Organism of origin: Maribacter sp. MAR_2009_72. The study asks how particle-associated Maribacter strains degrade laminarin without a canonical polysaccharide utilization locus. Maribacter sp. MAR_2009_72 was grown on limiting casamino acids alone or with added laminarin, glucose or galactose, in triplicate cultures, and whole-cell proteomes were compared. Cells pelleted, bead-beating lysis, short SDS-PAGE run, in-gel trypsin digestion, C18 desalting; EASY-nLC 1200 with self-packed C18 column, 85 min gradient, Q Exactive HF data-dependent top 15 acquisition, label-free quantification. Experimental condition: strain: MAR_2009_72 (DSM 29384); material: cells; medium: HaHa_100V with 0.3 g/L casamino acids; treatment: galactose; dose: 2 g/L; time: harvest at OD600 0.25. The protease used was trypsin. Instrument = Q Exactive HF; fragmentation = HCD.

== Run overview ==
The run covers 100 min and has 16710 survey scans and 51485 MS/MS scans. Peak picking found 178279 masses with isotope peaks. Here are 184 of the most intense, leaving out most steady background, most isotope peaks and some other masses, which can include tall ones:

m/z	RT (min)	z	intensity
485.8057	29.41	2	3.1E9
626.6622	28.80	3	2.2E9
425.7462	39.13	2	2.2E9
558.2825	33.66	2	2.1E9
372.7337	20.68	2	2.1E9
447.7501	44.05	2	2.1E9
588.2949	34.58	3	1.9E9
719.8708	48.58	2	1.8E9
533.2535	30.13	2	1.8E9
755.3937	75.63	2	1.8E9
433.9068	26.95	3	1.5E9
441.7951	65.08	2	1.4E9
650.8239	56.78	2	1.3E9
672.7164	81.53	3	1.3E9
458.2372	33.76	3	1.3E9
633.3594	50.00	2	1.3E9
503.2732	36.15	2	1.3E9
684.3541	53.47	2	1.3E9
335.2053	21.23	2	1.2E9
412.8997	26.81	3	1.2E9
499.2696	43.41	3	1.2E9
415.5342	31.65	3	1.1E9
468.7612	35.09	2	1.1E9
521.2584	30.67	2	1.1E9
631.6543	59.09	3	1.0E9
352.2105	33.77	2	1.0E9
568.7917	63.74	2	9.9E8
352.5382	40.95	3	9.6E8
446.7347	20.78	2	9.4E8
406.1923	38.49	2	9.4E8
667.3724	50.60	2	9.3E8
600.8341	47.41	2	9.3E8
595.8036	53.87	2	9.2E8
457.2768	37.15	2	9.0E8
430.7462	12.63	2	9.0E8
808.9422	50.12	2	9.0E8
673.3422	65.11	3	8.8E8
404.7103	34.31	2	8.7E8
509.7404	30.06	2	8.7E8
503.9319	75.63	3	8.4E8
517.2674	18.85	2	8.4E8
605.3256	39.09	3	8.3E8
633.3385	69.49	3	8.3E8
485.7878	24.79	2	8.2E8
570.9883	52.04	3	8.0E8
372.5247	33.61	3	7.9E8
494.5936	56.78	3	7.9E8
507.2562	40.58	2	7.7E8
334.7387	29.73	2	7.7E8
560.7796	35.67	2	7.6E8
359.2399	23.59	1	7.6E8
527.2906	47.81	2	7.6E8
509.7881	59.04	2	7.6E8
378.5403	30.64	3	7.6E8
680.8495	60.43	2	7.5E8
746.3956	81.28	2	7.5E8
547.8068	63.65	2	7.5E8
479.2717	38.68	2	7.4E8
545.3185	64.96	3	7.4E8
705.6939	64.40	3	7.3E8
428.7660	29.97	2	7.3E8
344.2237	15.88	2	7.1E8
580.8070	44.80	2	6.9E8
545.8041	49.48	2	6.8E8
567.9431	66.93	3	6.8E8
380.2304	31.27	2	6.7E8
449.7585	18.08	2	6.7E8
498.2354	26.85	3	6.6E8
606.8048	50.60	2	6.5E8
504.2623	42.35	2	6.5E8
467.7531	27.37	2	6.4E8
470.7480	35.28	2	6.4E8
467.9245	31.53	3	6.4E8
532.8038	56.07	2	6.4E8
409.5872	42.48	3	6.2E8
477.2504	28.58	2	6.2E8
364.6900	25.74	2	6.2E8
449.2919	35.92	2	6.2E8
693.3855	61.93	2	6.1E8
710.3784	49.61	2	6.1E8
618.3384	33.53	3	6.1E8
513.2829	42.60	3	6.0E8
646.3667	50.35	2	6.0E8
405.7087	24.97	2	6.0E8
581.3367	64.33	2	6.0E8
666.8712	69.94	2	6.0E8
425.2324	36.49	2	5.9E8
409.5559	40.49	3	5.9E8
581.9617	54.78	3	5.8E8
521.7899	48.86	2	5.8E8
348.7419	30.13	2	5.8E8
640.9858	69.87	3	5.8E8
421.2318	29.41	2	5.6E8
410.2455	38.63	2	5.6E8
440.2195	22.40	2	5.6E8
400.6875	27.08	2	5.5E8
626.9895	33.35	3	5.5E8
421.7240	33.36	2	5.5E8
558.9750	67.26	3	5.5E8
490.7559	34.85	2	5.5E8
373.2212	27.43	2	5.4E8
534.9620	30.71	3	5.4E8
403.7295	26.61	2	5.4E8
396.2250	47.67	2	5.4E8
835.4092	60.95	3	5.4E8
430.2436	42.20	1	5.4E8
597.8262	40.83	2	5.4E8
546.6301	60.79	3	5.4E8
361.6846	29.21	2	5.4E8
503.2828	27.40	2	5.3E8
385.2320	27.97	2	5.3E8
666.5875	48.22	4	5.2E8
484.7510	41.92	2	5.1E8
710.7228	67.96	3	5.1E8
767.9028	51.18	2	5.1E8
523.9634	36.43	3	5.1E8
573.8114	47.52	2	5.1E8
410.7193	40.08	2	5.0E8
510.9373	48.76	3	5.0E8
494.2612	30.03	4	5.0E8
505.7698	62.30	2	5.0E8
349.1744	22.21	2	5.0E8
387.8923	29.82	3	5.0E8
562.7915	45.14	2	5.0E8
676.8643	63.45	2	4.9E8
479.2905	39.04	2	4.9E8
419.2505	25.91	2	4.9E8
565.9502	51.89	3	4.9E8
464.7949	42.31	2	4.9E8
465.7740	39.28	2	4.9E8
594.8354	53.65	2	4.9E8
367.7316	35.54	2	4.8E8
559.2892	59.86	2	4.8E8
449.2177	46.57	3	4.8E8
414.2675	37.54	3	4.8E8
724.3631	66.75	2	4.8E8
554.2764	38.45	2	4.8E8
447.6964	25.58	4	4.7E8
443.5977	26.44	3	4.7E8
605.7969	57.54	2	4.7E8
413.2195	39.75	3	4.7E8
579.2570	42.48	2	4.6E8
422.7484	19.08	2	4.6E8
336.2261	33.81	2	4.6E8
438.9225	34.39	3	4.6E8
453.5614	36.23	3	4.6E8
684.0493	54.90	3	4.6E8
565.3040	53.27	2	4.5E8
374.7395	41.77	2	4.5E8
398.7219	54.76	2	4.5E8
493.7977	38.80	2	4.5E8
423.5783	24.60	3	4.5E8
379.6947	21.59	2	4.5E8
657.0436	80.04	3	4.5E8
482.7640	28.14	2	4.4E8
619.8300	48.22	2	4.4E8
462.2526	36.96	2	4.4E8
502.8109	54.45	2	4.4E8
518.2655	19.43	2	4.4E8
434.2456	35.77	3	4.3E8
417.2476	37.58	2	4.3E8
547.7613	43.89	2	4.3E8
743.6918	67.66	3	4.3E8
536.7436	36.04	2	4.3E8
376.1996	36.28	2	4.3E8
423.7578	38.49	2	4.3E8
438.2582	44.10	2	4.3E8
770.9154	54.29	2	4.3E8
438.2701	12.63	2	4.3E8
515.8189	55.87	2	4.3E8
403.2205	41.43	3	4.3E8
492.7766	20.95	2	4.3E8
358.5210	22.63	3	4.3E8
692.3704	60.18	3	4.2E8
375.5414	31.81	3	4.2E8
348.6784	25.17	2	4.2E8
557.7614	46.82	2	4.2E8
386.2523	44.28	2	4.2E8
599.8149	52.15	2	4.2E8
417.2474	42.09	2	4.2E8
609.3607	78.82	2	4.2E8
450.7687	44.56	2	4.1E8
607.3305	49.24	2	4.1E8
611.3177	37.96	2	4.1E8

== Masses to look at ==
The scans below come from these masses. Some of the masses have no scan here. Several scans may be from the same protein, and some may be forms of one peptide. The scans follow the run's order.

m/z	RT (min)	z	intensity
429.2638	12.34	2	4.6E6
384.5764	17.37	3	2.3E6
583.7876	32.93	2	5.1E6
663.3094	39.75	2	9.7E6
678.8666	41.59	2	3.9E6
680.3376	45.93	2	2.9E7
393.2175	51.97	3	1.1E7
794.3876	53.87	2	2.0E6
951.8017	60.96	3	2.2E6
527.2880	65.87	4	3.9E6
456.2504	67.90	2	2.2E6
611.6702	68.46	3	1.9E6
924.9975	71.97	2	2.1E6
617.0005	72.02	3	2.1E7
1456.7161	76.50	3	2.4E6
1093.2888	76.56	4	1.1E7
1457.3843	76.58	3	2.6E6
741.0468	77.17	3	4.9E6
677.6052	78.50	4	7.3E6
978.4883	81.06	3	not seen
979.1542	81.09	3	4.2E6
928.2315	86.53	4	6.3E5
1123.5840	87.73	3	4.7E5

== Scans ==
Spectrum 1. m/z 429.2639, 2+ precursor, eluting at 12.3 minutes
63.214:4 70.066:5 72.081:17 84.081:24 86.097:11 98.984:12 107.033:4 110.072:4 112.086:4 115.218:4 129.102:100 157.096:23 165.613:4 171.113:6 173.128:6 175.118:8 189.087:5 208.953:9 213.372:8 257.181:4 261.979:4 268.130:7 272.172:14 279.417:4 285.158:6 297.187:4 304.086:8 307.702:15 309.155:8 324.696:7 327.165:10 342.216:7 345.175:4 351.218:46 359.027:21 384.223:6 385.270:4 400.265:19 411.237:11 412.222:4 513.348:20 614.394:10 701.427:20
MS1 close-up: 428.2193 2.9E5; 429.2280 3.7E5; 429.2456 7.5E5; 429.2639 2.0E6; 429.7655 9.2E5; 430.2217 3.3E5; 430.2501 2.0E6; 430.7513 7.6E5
Fragment matches:
- imm. P, 70.066
- imm. V, 72.081
- imm. K-NH3, 84.081
- imm. L/I, 86.097
- imm. R-NH3, 112.086
- a2, 129.102
- b2, 157.096
- y1, 175.118
- internal ST, 189.087
- y4++, 257.181
- y2, 272.172
- y5++, 307.702
- b4-H2O, 327.165
- y6-H2O++, 342.216
- b4, 345.175
- y6++, 351.218
- y3, 400.265
- y4, 513.348
- y5, 614.394
- y6, 701.427
Top candidate: GVSTLKPR, very high

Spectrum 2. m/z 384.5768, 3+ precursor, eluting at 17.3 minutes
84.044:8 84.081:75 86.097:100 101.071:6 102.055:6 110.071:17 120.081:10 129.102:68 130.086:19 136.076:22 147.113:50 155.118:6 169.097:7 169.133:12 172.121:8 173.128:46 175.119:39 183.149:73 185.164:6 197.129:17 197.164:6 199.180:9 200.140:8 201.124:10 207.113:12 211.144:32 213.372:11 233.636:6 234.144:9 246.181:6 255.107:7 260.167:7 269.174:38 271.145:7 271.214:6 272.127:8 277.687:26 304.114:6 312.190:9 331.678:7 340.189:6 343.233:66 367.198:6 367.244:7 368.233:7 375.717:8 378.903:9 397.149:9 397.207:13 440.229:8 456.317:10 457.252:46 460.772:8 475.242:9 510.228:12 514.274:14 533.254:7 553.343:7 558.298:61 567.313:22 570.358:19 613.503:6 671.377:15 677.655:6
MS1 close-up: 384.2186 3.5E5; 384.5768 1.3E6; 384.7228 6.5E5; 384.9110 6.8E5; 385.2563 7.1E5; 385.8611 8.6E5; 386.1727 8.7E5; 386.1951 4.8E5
Fragment matches:
- imm. E-H2O, 84.044
- imm. K-NH3, 84.081
- imm. L/I, 86.097
- imm. E, 102.055
- b2++, 129.102
- y1-NH3, 130.086
- y1, 147.113
- y3++, 172.121
- b4-NH3++, 233.636
- y2, 246.181
- b6-NH3++, 340.189
- y3, 343.233
- b3-H2O, 368.233
- prec-NH3+++, 378.903
- y4, 456.317
- y5, 570.358
Top candidate: KKEPVNLPVK, very high

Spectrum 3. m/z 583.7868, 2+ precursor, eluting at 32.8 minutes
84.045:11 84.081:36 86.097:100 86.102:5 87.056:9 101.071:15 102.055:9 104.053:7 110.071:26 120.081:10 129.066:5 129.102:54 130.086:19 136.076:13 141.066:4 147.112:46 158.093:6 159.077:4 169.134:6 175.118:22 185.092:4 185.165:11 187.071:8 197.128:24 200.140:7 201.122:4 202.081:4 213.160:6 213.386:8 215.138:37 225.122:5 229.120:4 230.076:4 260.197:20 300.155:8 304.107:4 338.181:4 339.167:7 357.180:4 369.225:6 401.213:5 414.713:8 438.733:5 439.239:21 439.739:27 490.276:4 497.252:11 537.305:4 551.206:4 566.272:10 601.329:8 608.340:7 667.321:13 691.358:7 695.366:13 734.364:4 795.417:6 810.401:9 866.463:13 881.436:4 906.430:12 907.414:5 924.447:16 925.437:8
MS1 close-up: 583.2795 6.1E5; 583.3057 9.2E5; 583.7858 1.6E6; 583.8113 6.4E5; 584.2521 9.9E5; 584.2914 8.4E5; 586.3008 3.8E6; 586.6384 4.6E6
Fragment matches:
- imm. E-H2O, 84.045
- imm. K-NH3, 84.081
- imm. L/I, 86.097
- imm. N, 87.056
- a1, 102.055
- y1-H2O, 129.102
- y1-NH3, 130.086
- imm. Y, 136.076
- internal SA-H2O, 141.066
- y1, 147.112
- internal SA, 159.077
- internal ND-CO, 202.081
- a2, 215.138
- b2-H2O, 225.122
- internal ND, 230.076
- y2, 260.197
- b3-H2O, 339.167
- b3, 357.180
- y4, 537.305
- y5, 608.340
- y6, 695.366
- y7, 810.401
- y8-H2O, 906.430
- y8-NH3, 907.414
- y8, 924.447
Top candidate: EINDSANYIK, very high

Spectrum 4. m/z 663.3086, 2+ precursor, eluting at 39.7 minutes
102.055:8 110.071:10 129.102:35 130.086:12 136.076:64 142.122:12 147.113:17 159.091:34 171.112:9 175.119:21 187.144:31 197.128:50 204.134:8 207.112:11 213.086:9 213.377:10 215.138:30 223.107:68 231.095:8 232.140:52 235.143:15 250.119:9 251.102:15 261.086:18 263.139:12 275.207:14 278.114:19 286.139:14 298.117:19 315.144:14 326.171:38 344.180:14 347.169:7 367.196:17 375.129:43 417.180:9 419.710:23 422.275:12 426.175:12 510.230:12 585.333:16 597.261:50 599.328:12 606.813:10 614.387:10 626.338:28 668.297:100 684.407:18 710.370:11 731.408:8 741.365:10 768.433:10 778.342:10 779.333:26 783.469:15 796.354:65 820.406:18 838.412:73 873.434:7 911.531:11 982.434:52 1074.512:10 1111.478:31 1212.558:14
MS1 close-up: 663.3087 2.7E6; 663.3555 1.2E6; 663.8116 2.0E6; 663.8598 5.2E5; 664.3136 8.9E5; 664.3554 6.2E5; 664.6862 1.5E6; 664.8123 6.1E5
Fragment matches:
- imm. E, 102.055
- imm. Y, 136.076
- imm. W, 159.091
- y1, 175.119
- a2, 187.144
- b2-H2O, 197.128
- internal TE-H2O, 213.086
- b2, 215.138
- internal SY-CO, 223.107
- internal TE, 231.095
- y2, 232.140
- internal SY, 251.102
- internal WQ, 315.144
- b3-H2O, 326.171
- b3, 344.180
- y3, 347.169
- y4, 510.230
- y5, 597.261
- y6, 668.297
- y7-H2O, 778.342
- y7-NH3, 779.333
- y7, 796.354
- y8, 982.434
- y9, 1111.478
Top candidate: ITEWQASYDGR, very high

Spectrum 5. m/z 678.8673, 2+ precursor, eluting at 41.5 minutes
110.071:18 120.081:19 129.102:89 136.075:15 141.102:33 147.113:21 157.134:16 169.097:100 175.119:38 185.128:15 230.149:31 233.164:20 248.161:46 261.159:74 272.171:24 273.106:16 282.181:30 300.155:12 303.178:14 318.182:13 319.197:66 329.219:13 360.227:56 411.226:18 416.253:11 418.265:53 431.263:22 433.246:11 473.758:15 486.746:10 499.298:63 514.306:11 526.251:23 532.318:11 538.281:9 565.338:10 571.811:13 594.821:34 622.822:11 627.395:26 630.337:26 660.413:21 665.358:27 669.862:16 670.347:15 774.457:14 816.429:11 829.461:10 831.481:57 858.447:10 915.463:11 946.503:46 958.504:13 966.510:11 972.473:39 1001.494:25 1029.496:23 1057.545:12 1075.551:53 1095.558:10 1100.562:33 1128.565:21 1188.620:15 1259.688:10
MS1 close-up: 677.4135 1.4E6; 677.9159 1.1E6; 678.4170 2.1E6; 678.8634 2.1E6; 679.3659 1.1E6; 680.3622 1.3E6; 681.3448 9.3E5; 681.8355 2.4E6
Fragment matches:
- imm. F, 120.081
- a2, 141.102
- internal AI-CO, 157.134
- b2, 169.097
- y1, 175.119
- internal AI, 185.128
- b3, 282.181
- y2, 303.178
- b4, 411.226
- y7++, 416.253
- y8++, 473.758
- y4, 499.298
- b5, 526.251
- y9++, 538.281
- y10++, 594.821
- y5, 627.395
- y11++, 630.337
- prec-H2O++, 669.862
- prec-NH3++, 670.347
- y6, 774.457
- y7, 831.481
- b8, 858.447
- y8, 946.503
- y9-H2O, 1057.545
- y9, 1075.551
- y10, 1188.620
- y11, 1259.688
Top candidate: PAIEDGFKPVQR, very high

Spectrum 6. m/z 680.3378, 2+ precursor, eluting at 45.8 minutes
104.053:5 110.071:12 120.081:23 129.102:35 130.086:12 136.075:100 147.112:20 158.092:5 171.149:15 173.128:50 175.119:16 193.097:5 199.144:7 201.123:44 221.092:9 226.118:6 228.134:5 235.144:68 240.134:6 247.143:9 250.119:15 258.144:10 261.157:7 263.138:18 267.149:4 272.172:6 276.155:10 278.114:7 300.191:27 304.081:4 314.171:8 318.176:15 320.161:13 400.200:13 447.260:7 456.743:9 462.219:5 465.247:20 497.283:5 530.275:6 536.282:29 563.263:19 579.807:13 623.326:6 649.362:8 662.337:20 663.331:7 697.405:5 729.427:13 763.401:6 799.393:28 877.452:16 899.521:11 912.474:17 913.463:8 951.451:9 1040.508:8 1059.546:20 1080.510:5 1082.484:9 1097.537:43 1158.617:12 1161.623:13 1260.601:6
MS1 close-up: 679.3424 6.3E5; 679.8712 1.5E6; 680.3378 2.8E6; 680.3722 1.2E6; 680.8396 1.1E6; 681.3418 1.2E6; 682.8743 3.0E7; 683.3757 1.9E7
Fragment matches:
- imm. F, 120.081
- y1-H2O, 129.102
- y1-NH3, 130.086
- imm. Y, 136.075
- y1, 147.112
- internal YG-CO, 193.097
- internal YG, 221.092
- internal NI, 228.134
- a2, 235.144
- internal YN-CO, 250.119
- y2, 261.157
- b2, 263.138
- internal YN, 278.114
- y3, 318.176
- b3, 320.161
- y4, 465.247
- y5, 536.282
- y6, 649.362
- y7, 763.401
- y8, 877.452
- y9, 1040.508
- y10-NH3, 1080.510
- b10-NH3, 1082.484
- y10, 1097.537
- y11, 1260.601
Top candidate: VYGYNNIAFGNK, very high
Probably co-isolated: SIVFLHVTGEEK (2+, m/z 679.87): b2 201.123, y2 276.155, b3 300.191, b4 447.260, y4 462.219, y5 563.263, y6 662.337, b6 697.405, y7 799.393, y8 912.474, y9 1059.546, y10 1158.617

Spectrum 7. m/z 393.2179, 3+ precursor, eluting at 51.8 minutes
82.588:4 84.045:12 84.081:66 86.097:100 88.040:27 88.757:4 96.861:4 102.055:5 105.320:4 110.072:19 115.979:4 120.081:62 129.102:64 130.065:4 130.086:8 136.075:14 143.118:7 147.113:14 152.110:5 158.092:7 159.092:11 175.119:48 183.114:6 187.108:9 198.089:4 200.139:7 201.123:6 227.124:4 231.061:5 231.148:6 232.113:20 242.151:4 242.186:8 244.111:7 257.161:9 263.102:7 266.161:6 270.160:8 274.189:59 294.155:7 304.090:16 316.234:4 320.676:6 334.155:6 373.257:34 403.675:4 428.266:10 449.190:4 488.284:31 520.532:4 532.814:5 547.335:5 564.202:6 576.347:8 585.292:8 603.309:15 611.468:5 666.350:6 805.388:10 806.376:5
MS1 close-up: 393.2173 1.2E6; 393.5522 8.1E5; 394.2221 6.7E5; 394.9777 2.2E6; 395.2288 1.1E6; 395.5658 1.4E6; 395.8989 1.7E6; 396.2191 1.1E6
Fragment matches:
- imm. K-NH3, 84.081
- imm. L/I, 86.097
- imm. D, 88.040
- imm. F, 120.081
- y1-NH3, 158.092
- imm. W, 159.092
- y1, 175.119
- internal DD, 231.061
- b2, 242.186
- y2-NH3, 257.161
- internal FD, 263.102
- y2, 274.189
- internal WF, 334.155
- y3, 373.257
- b3, 428.266
- y4, 488.284
- y5, 603.309
- b6, 805.388
Top candidate: KIWFDDVVR, very high

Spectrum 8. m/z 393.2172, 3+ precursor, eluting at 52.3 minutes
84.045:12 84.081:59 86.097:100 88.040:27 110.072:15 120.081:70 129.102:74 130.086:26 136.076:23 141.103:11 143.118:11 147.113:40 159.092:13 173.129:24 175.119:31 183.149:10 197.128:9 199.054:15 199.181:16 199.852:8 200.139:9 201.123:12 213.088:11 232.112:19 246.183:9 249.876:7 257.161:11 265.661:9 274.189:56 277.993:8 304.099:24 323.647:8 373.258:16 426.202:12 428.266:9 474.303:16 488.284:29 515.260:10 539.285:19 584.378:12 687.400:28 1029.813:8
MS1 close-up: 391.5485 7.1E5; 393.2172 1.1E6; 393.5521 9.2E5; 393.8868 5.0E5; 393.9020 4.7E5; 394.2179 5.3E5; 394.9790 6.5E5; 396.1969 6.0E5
Same precursor as scan 7. The peaks in common include that scan's b3, y1, y2, y3 and y4.
Fragment matches:
- imm. K-NH3, 84.081
- imm. L/I, 86.097
- imm. D, 88.040
- imm. F, 120.081
- imm. W, 159.092
- y1, 175.119
- y2-NH3, 257.161
- y2, 274.189
- y3, 373.258
- b3, 428.266
- y4, 488.284
Top candidate: KIWFDDVVR, very high

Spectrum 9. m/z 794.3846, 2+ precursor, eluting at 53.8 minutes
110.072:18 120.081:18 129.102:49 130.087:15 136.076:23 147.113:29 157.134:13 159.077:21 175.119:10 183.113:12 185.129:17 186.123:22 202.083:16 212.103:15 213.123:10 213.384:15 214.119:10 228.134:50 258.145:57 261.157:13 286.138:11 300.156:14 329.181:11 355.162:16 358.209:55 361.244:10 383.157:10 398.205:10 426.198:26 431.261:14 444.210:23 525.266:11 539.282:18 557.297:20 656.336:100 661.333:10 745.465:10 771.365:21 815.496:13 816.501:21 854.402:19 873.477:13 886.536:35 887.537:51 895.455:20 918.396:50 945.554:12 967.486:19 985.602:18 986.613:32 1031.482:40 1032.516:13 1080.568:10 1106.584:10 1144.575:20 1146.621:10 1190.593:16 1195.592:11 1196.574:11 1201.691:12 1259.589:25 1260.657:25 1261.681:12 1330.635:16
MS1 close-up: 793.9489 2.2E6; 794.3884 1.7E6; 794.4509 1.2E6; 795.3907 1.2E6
Fragment matches: -
Top candidate: unidentified

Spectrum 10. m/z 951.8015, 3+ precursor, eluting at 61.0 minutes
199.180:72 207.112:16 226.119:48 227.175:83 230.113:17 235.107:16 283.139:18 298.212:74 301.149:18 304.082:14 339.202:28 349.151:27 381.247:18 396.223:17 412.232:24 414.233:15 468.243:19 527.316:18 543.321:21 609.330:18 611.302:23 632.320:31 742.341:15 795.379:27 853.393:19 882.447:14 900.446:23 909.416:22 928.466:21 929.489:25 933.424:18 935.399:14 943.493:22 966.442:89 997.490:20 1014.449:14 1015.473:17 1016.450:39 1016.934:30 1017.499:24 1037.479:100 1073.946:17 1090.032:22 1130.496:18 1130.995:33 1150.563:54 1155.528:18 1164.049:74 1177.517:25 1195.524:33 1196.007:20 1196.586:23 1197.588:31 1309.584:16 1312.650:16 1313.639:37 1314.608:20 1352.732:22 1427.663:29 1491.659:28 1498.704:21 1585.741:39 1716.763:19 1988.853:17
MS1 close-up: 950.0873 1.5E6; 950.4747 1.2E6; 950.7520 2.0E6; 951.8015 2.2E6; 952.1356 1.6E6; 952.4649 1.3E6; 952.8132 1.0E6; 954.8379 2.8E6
Fragment matches:
- a2, 199.180
- internal QP, 226.119
- b2, 227.175
- internal TQ, 230.113
- internal ATQ-H2O, 283.139
- b3, 298.212
- internal ATQ, 301.149
- internal PQI, 339.202
- internal ANY, 349.151
- b4-H2O, 381.247
- y4, 412.232
- internal LATQ, 414.233
- internal PQIE, 468.243
- b5, 527.316
- y6, 632.320
- y7, 795.379
- y8, 909.416
- y9, 966.442
- y10, 1037.479
- y11, 1150.563
- y21-NH3++, 1155.528
- y21++, 1164.049
- y12, 1313.639
- y13, 1427.663
- y14, 1498.704
- y18, 1988.853
Top candidate: ILATQPQIEEMTANYLAGNYGYGHAK, very high

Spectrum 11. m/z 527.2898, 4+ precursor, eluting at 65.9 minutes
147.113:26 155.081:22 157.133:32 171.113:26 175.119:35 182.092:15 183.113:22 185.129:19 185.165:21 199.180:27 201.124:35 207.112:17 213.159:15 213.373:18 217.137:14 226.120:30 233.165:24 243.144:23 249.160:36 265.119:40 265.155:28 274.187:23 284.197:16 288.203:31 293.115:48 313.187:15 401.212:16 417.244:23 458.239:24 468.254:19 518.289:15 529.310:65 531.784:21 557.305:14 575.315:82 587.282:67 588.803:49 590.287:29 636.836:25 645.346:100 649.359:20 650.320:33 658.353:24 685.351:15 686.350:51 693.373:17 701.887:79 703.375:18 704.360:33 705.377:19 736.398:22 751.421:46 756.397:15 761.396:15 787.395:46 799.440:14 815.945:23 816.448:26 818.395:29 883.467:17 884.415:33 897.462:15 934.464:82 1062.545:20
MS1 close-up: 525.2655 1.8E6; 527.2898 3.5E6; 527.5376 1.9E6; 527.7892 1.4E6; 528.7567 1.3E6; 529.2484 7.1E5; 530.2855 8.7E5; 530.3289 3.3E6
Fragment matches:
- y1, 147.113
- internal AL-CO, 157.133
- b2-H2O, 182.092
- internal AL, 185.129
- internal VI-CO, 185.165
- internal VI, 213.159
- internal NK, 243.144
- internal YE-CO, 265.119
- y4++, 265.155
- internal YE, 293.115
- b3, 313.187
- b4-H2O, 458.239
- y11+++, 468.254
- y4, 529.310
- y8++, 531.784
- b5-H2O, 587.282
- y9++, 588.803
- y10-NH3++, 636.836
- y10++, 645.346
- y5, 658.353
- b6-H2O, 686.350
- y11-NH3++, 693.373
- y11++, 701.887
- b6, 704.360
- y12++, 751.421
- y6, 787.395
- b7-H2O, 799.440
- y13++, 815.945
- y13++ 13C, 816.448
- y14++, 897.462
- y7, 934.464
- y8, 1062.545
Top candidate: QALYEVILNKFEEPREK, high
Probably co-isolated: LGIFGFQNEGTELR (3+, m/z 527.61): b2 171.113, y1 175.119, b3 284.197, y2 288.203, y3 417.244, y4 518.289, y5 575.315, y7 818.395

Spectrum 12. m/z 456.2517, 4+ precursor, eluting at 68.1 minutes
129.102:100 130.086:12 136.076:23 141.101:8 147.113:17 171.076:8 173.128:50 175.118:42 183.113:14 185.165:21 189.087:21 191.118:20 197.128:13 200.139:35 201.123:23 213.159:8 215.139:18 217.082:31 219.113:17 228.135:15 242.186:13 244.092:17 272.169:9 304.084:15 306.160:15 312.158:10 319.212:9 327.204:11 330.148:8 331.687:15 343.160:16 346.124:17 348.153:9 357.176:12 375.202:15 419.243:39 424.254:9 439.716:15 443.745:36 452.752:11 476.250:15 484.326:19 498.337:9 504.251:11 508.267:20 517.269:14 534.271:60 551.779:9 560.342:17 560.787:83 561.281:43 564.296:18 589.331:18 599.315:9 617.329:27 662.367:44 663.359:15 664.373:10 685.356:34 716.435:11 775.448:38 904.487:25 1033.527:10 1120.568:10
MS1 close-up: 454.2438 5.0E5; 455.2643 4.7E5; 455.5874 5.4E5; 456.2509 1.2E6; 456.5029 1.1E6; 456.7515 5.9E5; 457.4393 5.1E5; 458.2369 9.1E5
Fragment matches: -
Top candidate: unknown

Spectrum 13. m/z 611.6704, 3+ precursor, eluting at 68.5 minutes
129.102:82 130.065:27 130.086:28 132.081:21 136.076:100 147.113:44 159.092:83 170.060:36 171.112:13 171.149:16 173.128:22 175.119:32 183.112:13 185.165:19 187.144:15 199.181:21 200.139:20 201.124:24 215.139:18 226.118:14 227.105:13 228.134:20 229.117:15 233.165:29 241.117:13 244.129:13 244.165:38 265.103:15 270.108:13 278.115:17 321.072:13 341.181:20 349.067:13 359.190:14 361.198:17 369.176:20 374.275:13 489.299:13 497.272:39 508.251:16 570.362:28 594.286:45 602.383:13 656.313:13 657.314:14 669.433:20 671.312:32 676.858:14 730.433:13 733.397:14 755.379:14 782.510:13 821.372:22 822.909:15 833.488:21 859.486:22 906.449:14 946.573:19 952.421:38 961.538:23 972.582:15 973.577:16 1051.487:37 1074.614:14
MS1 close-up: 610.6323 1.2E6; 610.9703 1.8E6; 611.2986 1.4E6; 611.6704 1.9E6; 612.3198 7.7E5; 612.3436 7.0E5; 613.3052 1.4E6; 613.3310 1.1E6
Fragment matches:
- y1-H2O, 129.102
- y1-NH3, 130.086
- imm. Y, 136.076
- y1, 147.113
- y2, 244.165
- y6, 570.362
- y7, 669.433
- y8, 782.510
- b7, 821.372
- b8, 952.421
- b9, 1051.487
Top candidate: SYGREDIMVIVGGVIPK, high

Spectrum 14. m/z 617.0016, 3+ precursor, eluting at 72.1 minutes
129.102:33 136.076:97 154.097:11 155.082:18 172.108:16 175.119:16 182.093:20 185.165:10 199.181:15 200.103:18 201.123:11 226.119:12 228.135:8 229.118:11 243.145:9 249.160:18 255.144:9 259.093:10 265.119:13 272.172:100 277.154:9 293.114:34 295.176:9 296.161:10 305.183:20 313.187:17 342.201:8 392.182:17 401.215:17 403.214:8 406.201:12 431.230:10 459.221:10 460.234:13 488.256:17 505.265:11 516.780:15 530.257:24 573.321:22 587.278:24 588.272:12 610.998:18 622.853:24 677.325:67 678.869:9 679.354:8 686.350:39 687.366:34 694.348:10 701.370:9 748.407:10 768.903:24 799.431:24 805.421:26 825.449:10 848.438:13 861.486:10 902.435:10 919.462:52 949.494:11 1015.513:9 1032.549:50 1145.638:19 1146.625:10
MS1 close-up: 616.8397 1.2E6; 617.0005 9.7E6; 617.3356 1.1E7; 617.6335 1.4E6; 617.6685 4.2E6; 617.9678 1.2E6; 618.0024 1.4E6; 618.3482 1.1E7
Compared with scan 11, the neutral mass is about 257.15 Da lighter. The peaks in common include that scan's b3. Shifted by that mass, divided by the ion's charge: that scan's y5 to 401.215 (y3 here), y6 to 530.257 (y4 here), y7 to 677.325 (y5 here), y8++ to 403.214 (y6++ here), y9++ to 460.234 (y7++ here).
Fragment matches:
- imm. Y, 136.076
- a2, 172.108
- y1, 175.119
- b2-H2O, 182.093
- b2, 200.103
- internal EV-CO, 201.123
- internal LN, 228.135
- internal EV, 229.118
- internal NK, 243.145
- internal LY-CO, 249.160
- y2-NH3, 255.144
- internal EE, 259.093
- internal YE-CO, 265.119
- y2, 272.172
- internal LY, 277.154
- internal YE, 293.114
- b3-H2O, 295.176
- b3-NH3, 296.161
- b3, 313.187
- internal EVI, 342.201
- internal YEV, 392.182
- y3, 401.215
- y6++, 403.214
- internal LYE, 406.201
- b4-NH3, 459.221
- y7++, 460.234
- internal LYEV, 505.265
- y8++, 516.780
- y4, 530.257
- y9++, 573.321
- b5-H2O, 587.278
- b5-NH3, 588.272
- prec-H2O+++, 610.998
- y10++, 622.853
- y5, 677.325
- b6-H2O, 686.350
- y12++, 768.903
- b7-H2O, 799.431
- y6, 805.421
- y13++, 825.449
- y7-NH3, 902.435
- y7, 919.462
- y8-NH3, 1015.513
- y8, 1032.549
- y9, 1145.638
Top candidate: QALYEVILNKFEEPR, very high

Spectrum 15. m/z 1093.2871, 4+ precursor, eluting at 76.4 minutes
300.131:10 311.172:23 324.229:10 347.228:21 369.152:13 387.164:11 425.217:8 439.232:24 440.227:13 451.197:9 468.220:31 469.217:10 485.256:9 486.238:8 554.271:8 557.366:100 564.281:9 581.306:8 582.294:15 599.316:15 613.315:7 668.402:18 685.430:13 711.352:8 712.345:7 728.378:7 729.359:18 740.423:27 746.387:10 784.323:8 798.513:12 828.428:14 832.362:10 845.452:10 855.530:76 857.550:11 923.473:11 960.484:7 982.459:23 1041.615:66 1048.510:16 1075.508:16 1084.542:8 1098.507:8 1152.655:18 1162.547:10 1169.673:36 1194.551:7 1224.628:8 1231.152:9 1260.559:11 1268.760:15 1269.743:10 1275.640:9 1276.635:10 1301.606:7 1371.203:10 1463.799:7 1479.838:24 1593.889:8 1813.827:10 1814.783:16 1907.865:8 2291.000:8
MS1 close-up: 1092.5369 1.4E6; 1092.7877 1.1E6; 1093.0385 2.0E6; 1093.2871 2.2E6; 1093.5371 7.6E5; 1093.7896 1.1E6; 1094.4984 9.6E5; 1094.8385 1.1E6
Fragment matches:
- b3, 300.131
- internal PNV, 311.172
- internal PII, 324.229
- y3, 347.228
- b4-H2O, 369.152
- b4, 387.164
- internal NPNV, 425.217
- internal INPN, 439.232
- b5-H2O, 468.220
- internal QWGL, 485.256
- b5, 486.238
- y5, 557.366
- b6-H2O, 581.306
- b6-NH3, 582.294
- b6, 599.316
- y6-NH3, 668.402
- y6, 685.430
- b7-H2O, 728.378
- b7-NH3, 729.359
- y13++, 740.423
- b7, 746.387
- y7, 798.513
- b8-NH3, 828.428
- b8, 845.452
- y8, 855.530
- b9, 960.484
- y9, 1041.615
- b10, 1075.508
- y10-NH3, 1152.655
- y10, 1169.673
- y21++, 1231.152
- y11, 1268.760
- b12, 1301.606
- y13, 1479.838
- y14, 1593.889
Top candidate: NQGSVLFVDDPEGGNVYDPEREDQINPNVQWGLQPIISK selected as M+3, moderate / NQGSVLFVDDPEGGN[Deamidated]VYDPEREDQINPNVQWGLQPIISK selected as M+2, very low

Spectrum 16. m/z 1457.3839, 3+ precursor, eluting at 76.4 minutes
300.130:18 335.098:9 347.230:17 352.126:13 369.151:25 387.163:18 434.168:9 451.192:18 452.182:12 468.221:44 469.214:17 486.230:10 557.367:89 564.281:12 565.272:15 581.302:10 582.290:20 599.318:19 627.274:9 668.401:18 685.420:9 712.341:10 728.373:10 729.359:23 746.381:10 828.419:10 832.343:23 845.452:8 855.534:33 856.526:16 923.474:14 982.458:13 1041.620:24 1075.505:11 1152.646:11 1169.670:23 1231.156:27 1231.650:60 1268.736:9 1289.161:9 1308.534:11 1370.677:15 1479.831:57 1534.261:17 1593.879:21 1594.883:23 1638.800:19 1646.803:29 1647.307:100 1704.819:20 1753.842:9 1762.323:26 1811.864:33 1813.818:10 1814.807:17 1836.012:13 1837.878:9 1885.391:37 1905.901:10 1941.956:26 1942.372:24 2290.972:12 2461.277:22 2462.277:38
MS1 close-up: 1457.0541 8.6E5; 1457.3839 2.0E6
Fragment matches:
- b3, 300.130
- y3, 347.230
- b4-H2O, 369.151
- b4, 387.163
- b5-H2O, 468.221
- b5, 486.230
- y5, 557.367
- b6-H2O, 581.302
- b6-NH3, 582.290
- b6, 599.318
- internal PERED, 627.274
- y6-NH3, 668.401
- y6, 685.420
- b7-H2O, 728.373
- b7-NH3, 729.359
- b7, 746.381
- b8-NH3, 828.419
- b8, 845.452
- y8, 855.534
- y9, 1041.620
- b10, 1075.505
- y10-NH3, 1152.646
- y10, 1169.670
- y21++, 1231.650
- y11, 1268.736
- y22++, 1289.161
- y23++, 1370.677
- y13, 1479.831
- y27++, 1534.261
- y14, 1593.879
- y14 13C, 1594.883
- y29-NH3++, 1638.800
- y29++, 1647.307
- y30++, 1704.819
- y31-NH3++, 1753.842
- y31++, 1762.323
- y32++, 1811.864
- y16, 1836.012
- y33++, 1885.391
- y34++, 1941.956
- y21, 2462.277
Top candidate: NQGSVLFVDDPEGGNVYDPEREDQ[Deamidated]INPNVQWGLQPIISK selected as M+2, low / NQGSVLFVDDPEGGNVYDPEREDQIN[Deamidated]PNVQWGLQPIISK selected as M+2, low

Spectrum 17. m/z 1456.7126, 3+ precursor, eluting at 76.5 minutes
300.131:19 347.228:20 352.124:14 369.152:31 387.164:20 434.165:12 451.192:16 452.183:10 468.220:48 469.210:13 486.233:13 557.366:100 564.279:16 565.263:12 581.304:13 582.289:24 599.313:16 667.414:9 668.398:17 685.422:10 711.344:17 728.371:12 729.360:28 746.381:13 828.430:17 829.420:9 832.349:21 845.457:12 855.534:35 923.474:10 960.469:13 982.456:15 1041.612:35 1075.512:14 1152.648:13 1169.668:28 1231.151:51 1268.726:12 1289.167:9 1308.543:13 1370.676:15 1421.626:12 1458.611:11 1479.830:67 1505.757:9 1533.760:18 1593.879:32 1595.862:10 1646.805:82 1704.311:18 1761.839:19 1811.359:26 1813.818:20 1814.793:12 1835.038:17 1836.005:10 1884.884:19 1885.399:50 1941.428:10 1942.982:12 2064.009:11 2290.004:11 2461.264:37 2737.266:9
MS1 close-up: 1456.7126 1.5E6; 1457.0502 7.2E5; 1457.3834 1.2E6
Fragment matches:
- b3, 300.131
- y3, 347.228
- b4-H2O, 369.152
- b4, 387.164
- b5-H2O, 468.220
- b5-NH3, 469.210
- b5, 486.233
- y5, 557.366
- b6-H2O, 581.304
- b6-NH3, 582.289
- b6, 599.313
- y6-H2O, 667.414
- y6-NH3, 668.398
- y6, 685.422
- b7-H2O, 728.371
- b7-NH3, 729.360
- b7, 746.381
- b8-NH3, 828.430
- b8, 845.457
- y8, 855.534
- b9, 960.469
- y9, 1041.612
- b10, 1075.512
- y10-NH3, 1152.648
- y10, 1169.668
- y21++, 1231.151
- y11, 1268.726
- y13, 1479.830
- y27++, 1533.760
- y14, 1593.879
- y29++, 1646.805
- y30++, 1704.311
- y31++, 1761.839
- y32++, 1811.359
- y16, 1835.038
- y33++, 1884.884
- y33++ 13C, 1885.399
- y34++, 1941.428
- y21, 2461.264
Top candidate: NQGSVLFVDDPEGGNVYDPEREDQINPNVQWGLQPIISK selected as M+1, very high

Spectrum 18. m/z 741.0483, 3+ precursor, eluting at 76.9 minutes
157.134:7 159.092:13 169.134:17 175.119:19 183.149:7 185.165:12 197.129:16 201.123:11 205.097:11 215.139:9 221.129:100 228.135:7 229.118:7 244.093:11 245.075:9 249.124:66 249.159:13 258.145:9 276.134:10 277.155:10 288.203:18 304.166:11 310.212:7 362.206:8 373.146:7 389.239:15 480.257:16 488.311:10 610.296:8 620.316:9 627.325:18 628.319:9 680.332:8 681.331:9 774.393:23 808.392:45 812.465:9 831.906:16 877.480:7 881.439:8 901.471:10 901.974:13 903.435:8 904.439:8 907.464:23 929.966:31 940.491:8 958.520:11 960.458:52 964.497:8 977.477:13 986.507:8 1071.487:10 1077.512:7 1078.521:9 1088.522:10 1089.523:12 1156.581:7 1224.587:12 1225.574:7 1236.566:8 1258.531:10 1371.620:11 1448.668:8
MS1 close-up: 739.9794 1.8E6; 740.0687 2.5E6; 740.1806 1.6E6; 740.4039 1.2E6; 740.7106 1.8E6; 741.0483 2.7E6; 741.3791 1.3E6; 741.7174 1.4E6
Fragment matches:
- a2, 221.129
- b2, 249.124
- y2-H2O, 258.145
- internal LPV, 310.212
- b3, 362.206
- y3, 389.239
- y4, 488.311
- y16+++, 620.316
- y11++, 681.331
- y14++, 831.906
- y15++, 881.439
- y16++, 929.966
- y17++, 986.507
- y9, 1077.512
- y9 13C, 1078.521
- y10, 1224.587
- y12, 1448.668
Top candidate: TFLPVLTSHFDDDMIVLEK selected as M+1, very high

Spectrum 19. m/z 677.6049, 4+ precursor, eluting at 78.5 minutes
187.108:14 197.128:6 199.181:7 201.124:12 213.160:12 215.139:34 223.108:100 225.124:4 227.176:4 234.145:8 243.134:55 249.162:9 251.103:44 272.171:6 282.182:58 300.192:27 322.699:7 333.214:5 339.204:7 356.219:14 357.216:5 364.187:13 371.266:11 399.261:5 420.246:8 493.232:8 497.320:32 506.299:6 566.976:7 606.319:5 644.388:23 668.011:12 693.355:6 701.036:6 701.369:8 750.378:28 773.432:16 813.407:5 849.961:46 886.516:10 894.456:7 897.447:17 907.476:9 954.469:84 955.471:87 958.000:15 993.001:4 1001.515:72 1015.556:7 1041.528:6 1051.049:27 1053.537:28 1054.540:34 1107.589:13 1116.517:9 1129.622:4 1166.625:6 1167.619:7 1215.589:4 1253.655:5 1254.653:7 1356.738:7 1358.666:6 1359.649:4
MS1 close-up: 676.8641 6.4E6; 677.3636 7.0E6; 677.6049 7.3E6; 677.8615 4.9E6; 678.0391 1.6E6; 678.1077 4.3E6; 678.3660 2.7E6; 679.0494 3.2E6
Fragment matches:
- internal VS, 187.108
- internal LV, 213.160
- internal LE-CO, 215.139
- a2, 223.108
- internal LE-H2O, 225.124
- internal LE, 243.134
- y4++, 249.162
- b2, 251.103
- y2, 272.171
- internal LVS-H2O, 282.182
- internal LVS, 300.192
- y5++, 322.699
- internal LEL, 356.219
- b3, 364.187
- b4, 493.232
- y4, 497.320
- y13+++, 566.976
- b5, 606.319
- y5, 644.388
- y16+++, 668.011
- y17+++, 701.036
- y17+++ 13C, 701.369
- y6, 773.432
- y13++, 849.961
- y7, 886.516
- y14++, 907.476
- y15++, 958.000
- y16-NH3++, 993.001
- y16++, 1001.515
- y8, 1015.556
- y17++, 1051.049
- y18++, 1107.589
- y11, 1356.738
Top candidate: SYLELVSTDWRPMIEIEFPKPR selected as M+1, very high

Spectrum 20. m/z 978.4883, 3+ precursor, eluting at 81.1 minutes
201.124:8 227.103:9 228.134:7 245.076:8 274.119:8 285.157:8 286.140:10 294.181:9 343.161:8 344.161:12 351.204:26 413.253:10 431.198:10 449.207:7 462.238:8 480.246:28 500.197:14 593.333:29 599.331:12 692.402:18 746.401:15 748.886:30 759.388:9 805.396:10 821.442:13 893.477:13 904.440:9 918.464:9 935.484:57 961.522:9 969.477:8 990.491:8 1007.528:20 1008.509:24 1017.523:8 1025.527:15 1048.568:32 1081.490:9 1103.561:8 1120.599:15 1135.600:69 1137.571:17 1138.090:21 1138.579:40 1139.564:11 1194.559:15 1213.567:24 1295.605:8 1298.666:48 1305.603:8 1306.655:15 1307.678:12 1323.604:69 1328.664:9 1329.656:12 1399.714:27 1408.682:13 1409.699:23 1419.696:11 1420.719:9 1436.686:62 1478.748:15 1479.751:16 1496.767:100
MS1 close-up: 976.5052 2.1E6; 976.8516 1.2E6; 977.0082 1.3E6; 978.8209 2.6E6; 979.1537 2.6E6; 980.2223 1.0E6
Fragment matches:
- internal SL, 201.124
- internal LN, 228.134
- internal DE, 245.076
- internal NGI, 285.157
- y2, 294.181
- internal NEV, 343.161
- y3, 351.204
- b4, 413.253
- internal PTYS, 449.207
- y4-H2O, 462.238
- y4, 480.246
- y5, 593.333
- b5, 599.331
- y6, 692.402
- b6, 746.401
- y13++, 748.886
- y7, 821.442
- b7, 893.477
- y8-NH3, 918.464
- y8, 935.484
- b8-H2O, 990.491
- y9, 1048.568
- y10, 1135.600
- b10, 1194.559
- a11, 1295.605
- y11, 1298.666
- b11-H2O, 1305.603
- b11, 1323.604
- y12, 1399.714
- b12, 1436.686
- y13-H2O, 1478.748
- y13-NH3, 1479.751
- y13, 1496.767
Top candidate: KNGIWFFDEGELPTYSLNEVIEGFK selected as M+1, very high

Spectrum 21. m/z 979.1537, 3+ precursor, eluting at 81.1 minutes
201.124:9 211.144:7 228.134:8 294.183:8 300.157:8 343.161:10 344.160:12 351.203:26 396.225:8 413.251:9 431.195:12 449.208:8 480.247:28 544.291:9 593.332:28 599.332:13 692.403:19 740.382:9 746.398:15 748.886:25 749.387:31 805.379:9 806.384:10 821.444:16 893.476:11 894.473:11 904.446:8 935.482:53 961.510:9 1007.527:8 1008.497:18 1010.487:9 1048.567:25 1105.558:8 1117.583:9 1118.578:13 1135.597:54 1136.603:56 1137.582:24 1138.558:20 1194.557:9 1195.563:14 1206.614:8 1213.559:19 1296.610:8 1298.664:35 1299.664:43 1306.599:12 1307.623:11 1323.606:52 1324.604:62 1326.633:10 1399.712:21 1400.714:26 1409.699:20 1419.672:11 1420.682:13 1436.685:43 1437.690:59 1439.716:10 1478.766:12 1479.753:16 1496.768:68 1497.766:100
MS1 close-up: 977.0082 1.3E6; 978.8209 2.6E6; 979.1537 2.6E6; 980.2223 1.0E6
Fragment matches:
- internal SL, 201.124
- internal LP, 211.144
- internal LN, 228.134
- y2, 294.183
- internal GEL, 300.157
- internal NEV, 343.161
- y3, 351.203
- b4-NH3, 396.225
- b4, 413.251
- y4, 480.247
- y5, 593.332
- b5, 599.332
- y6, 692.403
- y13-NH3++, 740.382
- b6, 746.398
- y13++, 748.886
- y13++ 13C, 749.387
- y7, 821.444
- b7, 893.476
- b7 13C, 894.473
- y8, 935.482
- b8, 1008.497
- y9, 1048.567
- y10-H2O, 1117.583
- y10-NH3, 1118.578
- y10, 1135.597
- y10 13C, 1136.603
- b10, 1194.557
- b10 13C, 1195.563
- y11, 1298.664
- y11 13C, 1299.664
- b11, 1323.606
- b11 13C, 1324.604
- y12, 1399.712
- y12 13C, 1400.714
- b12-NH3, 1419.672
- b12-NH3 13C, 1420.682
- b12, 1436.685
- b12 13C, 1437.690
- y13-H2O, 1478.766
- y13-NH3, 1479.753
- y13, 1496.768
- y13 13C, 1497.766
Top candidate: KNGIWFFDEGELPTYSLNEVIEGFK selected as M+3, very high

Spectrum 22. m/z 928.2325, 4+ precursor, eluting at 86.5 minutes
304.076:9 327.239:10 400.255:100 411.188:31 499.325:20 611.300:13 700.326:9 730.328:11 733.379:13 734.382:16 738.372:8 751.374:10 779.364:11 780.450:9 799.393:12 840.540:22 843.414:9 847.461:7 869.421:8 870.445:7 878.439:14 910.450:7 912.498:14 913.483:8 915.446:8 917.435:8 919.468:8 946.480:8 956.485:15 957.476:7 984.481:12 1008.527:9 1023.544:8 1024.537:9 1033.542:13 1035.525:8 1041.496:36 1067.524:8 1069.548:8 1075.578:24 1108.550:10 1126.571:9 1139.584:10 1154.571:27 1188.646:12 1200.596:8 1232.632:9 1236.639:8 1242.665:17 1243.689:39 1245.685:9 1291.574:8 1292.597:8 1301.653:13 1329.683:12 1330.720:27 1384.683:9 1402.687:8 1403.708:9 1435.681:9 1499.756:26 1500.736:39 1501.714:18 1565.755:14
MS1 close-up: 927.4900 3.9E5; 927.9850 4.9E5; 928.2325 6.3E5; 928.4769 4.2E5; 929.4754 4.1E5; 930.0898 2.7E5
Fragment matches:
- y4, 400.255
- y5, 499.325
- b6, 700.326
- y8-NH3, 780.450
- b7, 799.393
- y9, 912.498
- a9, 956.485
- b9, 984.481
- b10, 1041.496
- y10, 1075.578
- b11, 1154.571
- y11, 1188.646
- b12, 1301.653
- b13-H2O, 1384.683
- b13, 1402.687
- b14, 1565.755
Top candidate: ADRLEDVNAGLFTYPMLMAADILLYDANIVPVGK selected as M+1, high

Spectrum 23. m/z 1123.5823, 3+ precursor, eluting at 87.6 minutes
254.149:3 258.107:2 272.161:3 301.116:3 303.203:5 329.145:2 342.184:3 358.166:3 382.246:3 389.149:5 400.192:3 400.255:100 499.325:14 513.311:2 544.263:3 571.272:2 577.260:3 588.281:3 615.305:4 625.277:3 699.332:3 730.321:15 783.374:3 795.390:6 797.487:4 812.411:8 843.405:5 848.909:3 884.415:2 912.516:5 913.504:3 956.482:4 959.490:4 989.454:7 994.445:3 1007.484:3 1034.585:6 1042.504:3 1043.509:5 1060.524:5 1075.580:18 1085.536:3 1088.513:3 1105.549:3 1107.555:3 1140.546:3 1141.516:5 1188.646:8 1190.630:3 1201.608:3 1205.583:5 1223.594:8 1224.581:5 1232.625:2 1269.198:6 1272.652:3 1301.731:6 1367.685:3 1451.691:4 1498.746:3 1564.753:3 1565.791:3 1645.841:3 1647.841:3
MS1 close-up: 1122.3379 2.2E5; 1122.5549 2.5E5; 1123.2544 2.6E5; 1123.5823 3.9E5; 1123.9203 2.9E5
Fragment matches:
- internal PVG, 254.149
- internal AAD, 258.107
- internal DAN, 301.116
- y3, 303.203
- internal DVN, 329.145
- internal PML, 342.184
- b3, 358.166
- y4-H2O, 382.246
- internal MAAD, 389.149
- y4, 400.255
- y5, 499.325
- internal PMLMA, 544.263
- b5, 571.272
- b6-NH3, 625.277
- b7, 699.332
- b8-NH3, 795.390
- y8, 797.487
- b8, 812.411
- y9, 912.516
- b9, 959.490
- b10-NH3, 1043.509
- b10, 1060.524
- y10, 1075.580
- b11-H2O, 1205.583
- b11, 1223.594
- b13, 1451.691
Top candidate: LEDVNAGLFTYPMLMAADILLYDANIVPVGK selected as M+2, very high

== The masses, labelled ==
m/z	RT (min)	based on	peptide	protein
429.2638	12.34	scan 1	GVSTLKPR	Topoisomerase-4 subunit A (A0ABY0UE90)
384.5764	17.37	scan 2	KKEPVNLPVK	Topoisomerase-4 subunit A (A0ABY0UE90)
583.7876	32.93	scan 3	EINDSANYIK	-
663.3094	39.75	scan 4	ITEWQASYDGR	Topoisomerase-4 subunit A (A0ABY0UE90)
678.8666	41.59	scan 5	PAIEDGFKPVQR	Topoisomerase-4 subunit A (A0ABY0UE90)
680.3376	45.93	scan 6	VYGYNNIAFGNK	-
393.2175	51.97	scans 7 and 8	KIWFDDVVR	Topoisomerase-4 subunit A (A0ABY0UE90)
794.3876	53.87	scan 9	unassigned	-
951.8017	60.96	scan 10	ILATQPQIEEMTANYLAGNYGYGHAK	a variant or close relative of trpS
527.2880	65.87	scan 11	QALYEVILNKFEEPREK	trpS
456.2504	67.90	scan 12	unassigned	-
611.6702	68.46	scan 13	SYGREDIMVIVGGVIPK	-
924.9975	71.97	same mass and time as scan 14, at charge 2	QALYEVILNKFEEPR	trpS
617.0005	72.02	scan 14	QALYEVILNKFEEPR	trpS
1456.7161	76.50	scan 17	NQGSVLFVDDPEGGNVYDPEREDQINPNVQWGLQPIISK selected as M+1	-
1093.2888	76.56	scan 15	NQGSVLFVDDPEGGNVYDPEREDQINPNVQWGLQPIISK selected as M+3 (uncertain)	-
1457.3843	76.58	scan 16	NQGSVLFVDDPEGGNVYDPEREDQ[Deamidated]INPNVQWGLQPIISK selected as M+2 (uncertain)	-
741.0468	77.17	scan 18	TFLPVLTSHFDDDMIVLEK selected as M+1	Topoisomerase-4 subunit A (A0ABY0UE90)
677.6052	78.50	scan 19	SYLELVSTDWRPMIEIEFPKPR selected as M+1	Topoisomerase-4 subunit A (A0ABY0UE90)
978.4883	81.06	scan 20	KNGIWFFDEGELPTYSLNEVIEGFK selected as M+1	-
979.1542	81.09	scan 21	KNGIWFFDEGELPTYSLNEVIEGFK selected as M+3	-
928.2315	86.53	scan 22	ADRLEDVNAGLFTYPMLMAADILLYDANIVPVGK selected as M+1	trpS
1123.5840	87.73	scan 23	LEDVNAGLFTYPMLMAADILLYDANIVPVGK selected as M+2	trpS

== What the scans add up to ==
- Scans 1, 2, 4, 5, 7, 8, 18 and 19: 7 peptides of Topoisomerase-4 subunit A (SAMN05192545_1569, A0ABY0UE90, Maribacter dokdonensis). These scans cover residues 54-65, 152-172, 671-687, 718-736 and 778-799 of its 886 residues.
- Scans 10, 11, 14, 22 and 23: 5 peptides of Tryptophan--tRNA ligase (trpS, A0ABU7J0S3, Maribacter cobaltidurans) or of its close relatives.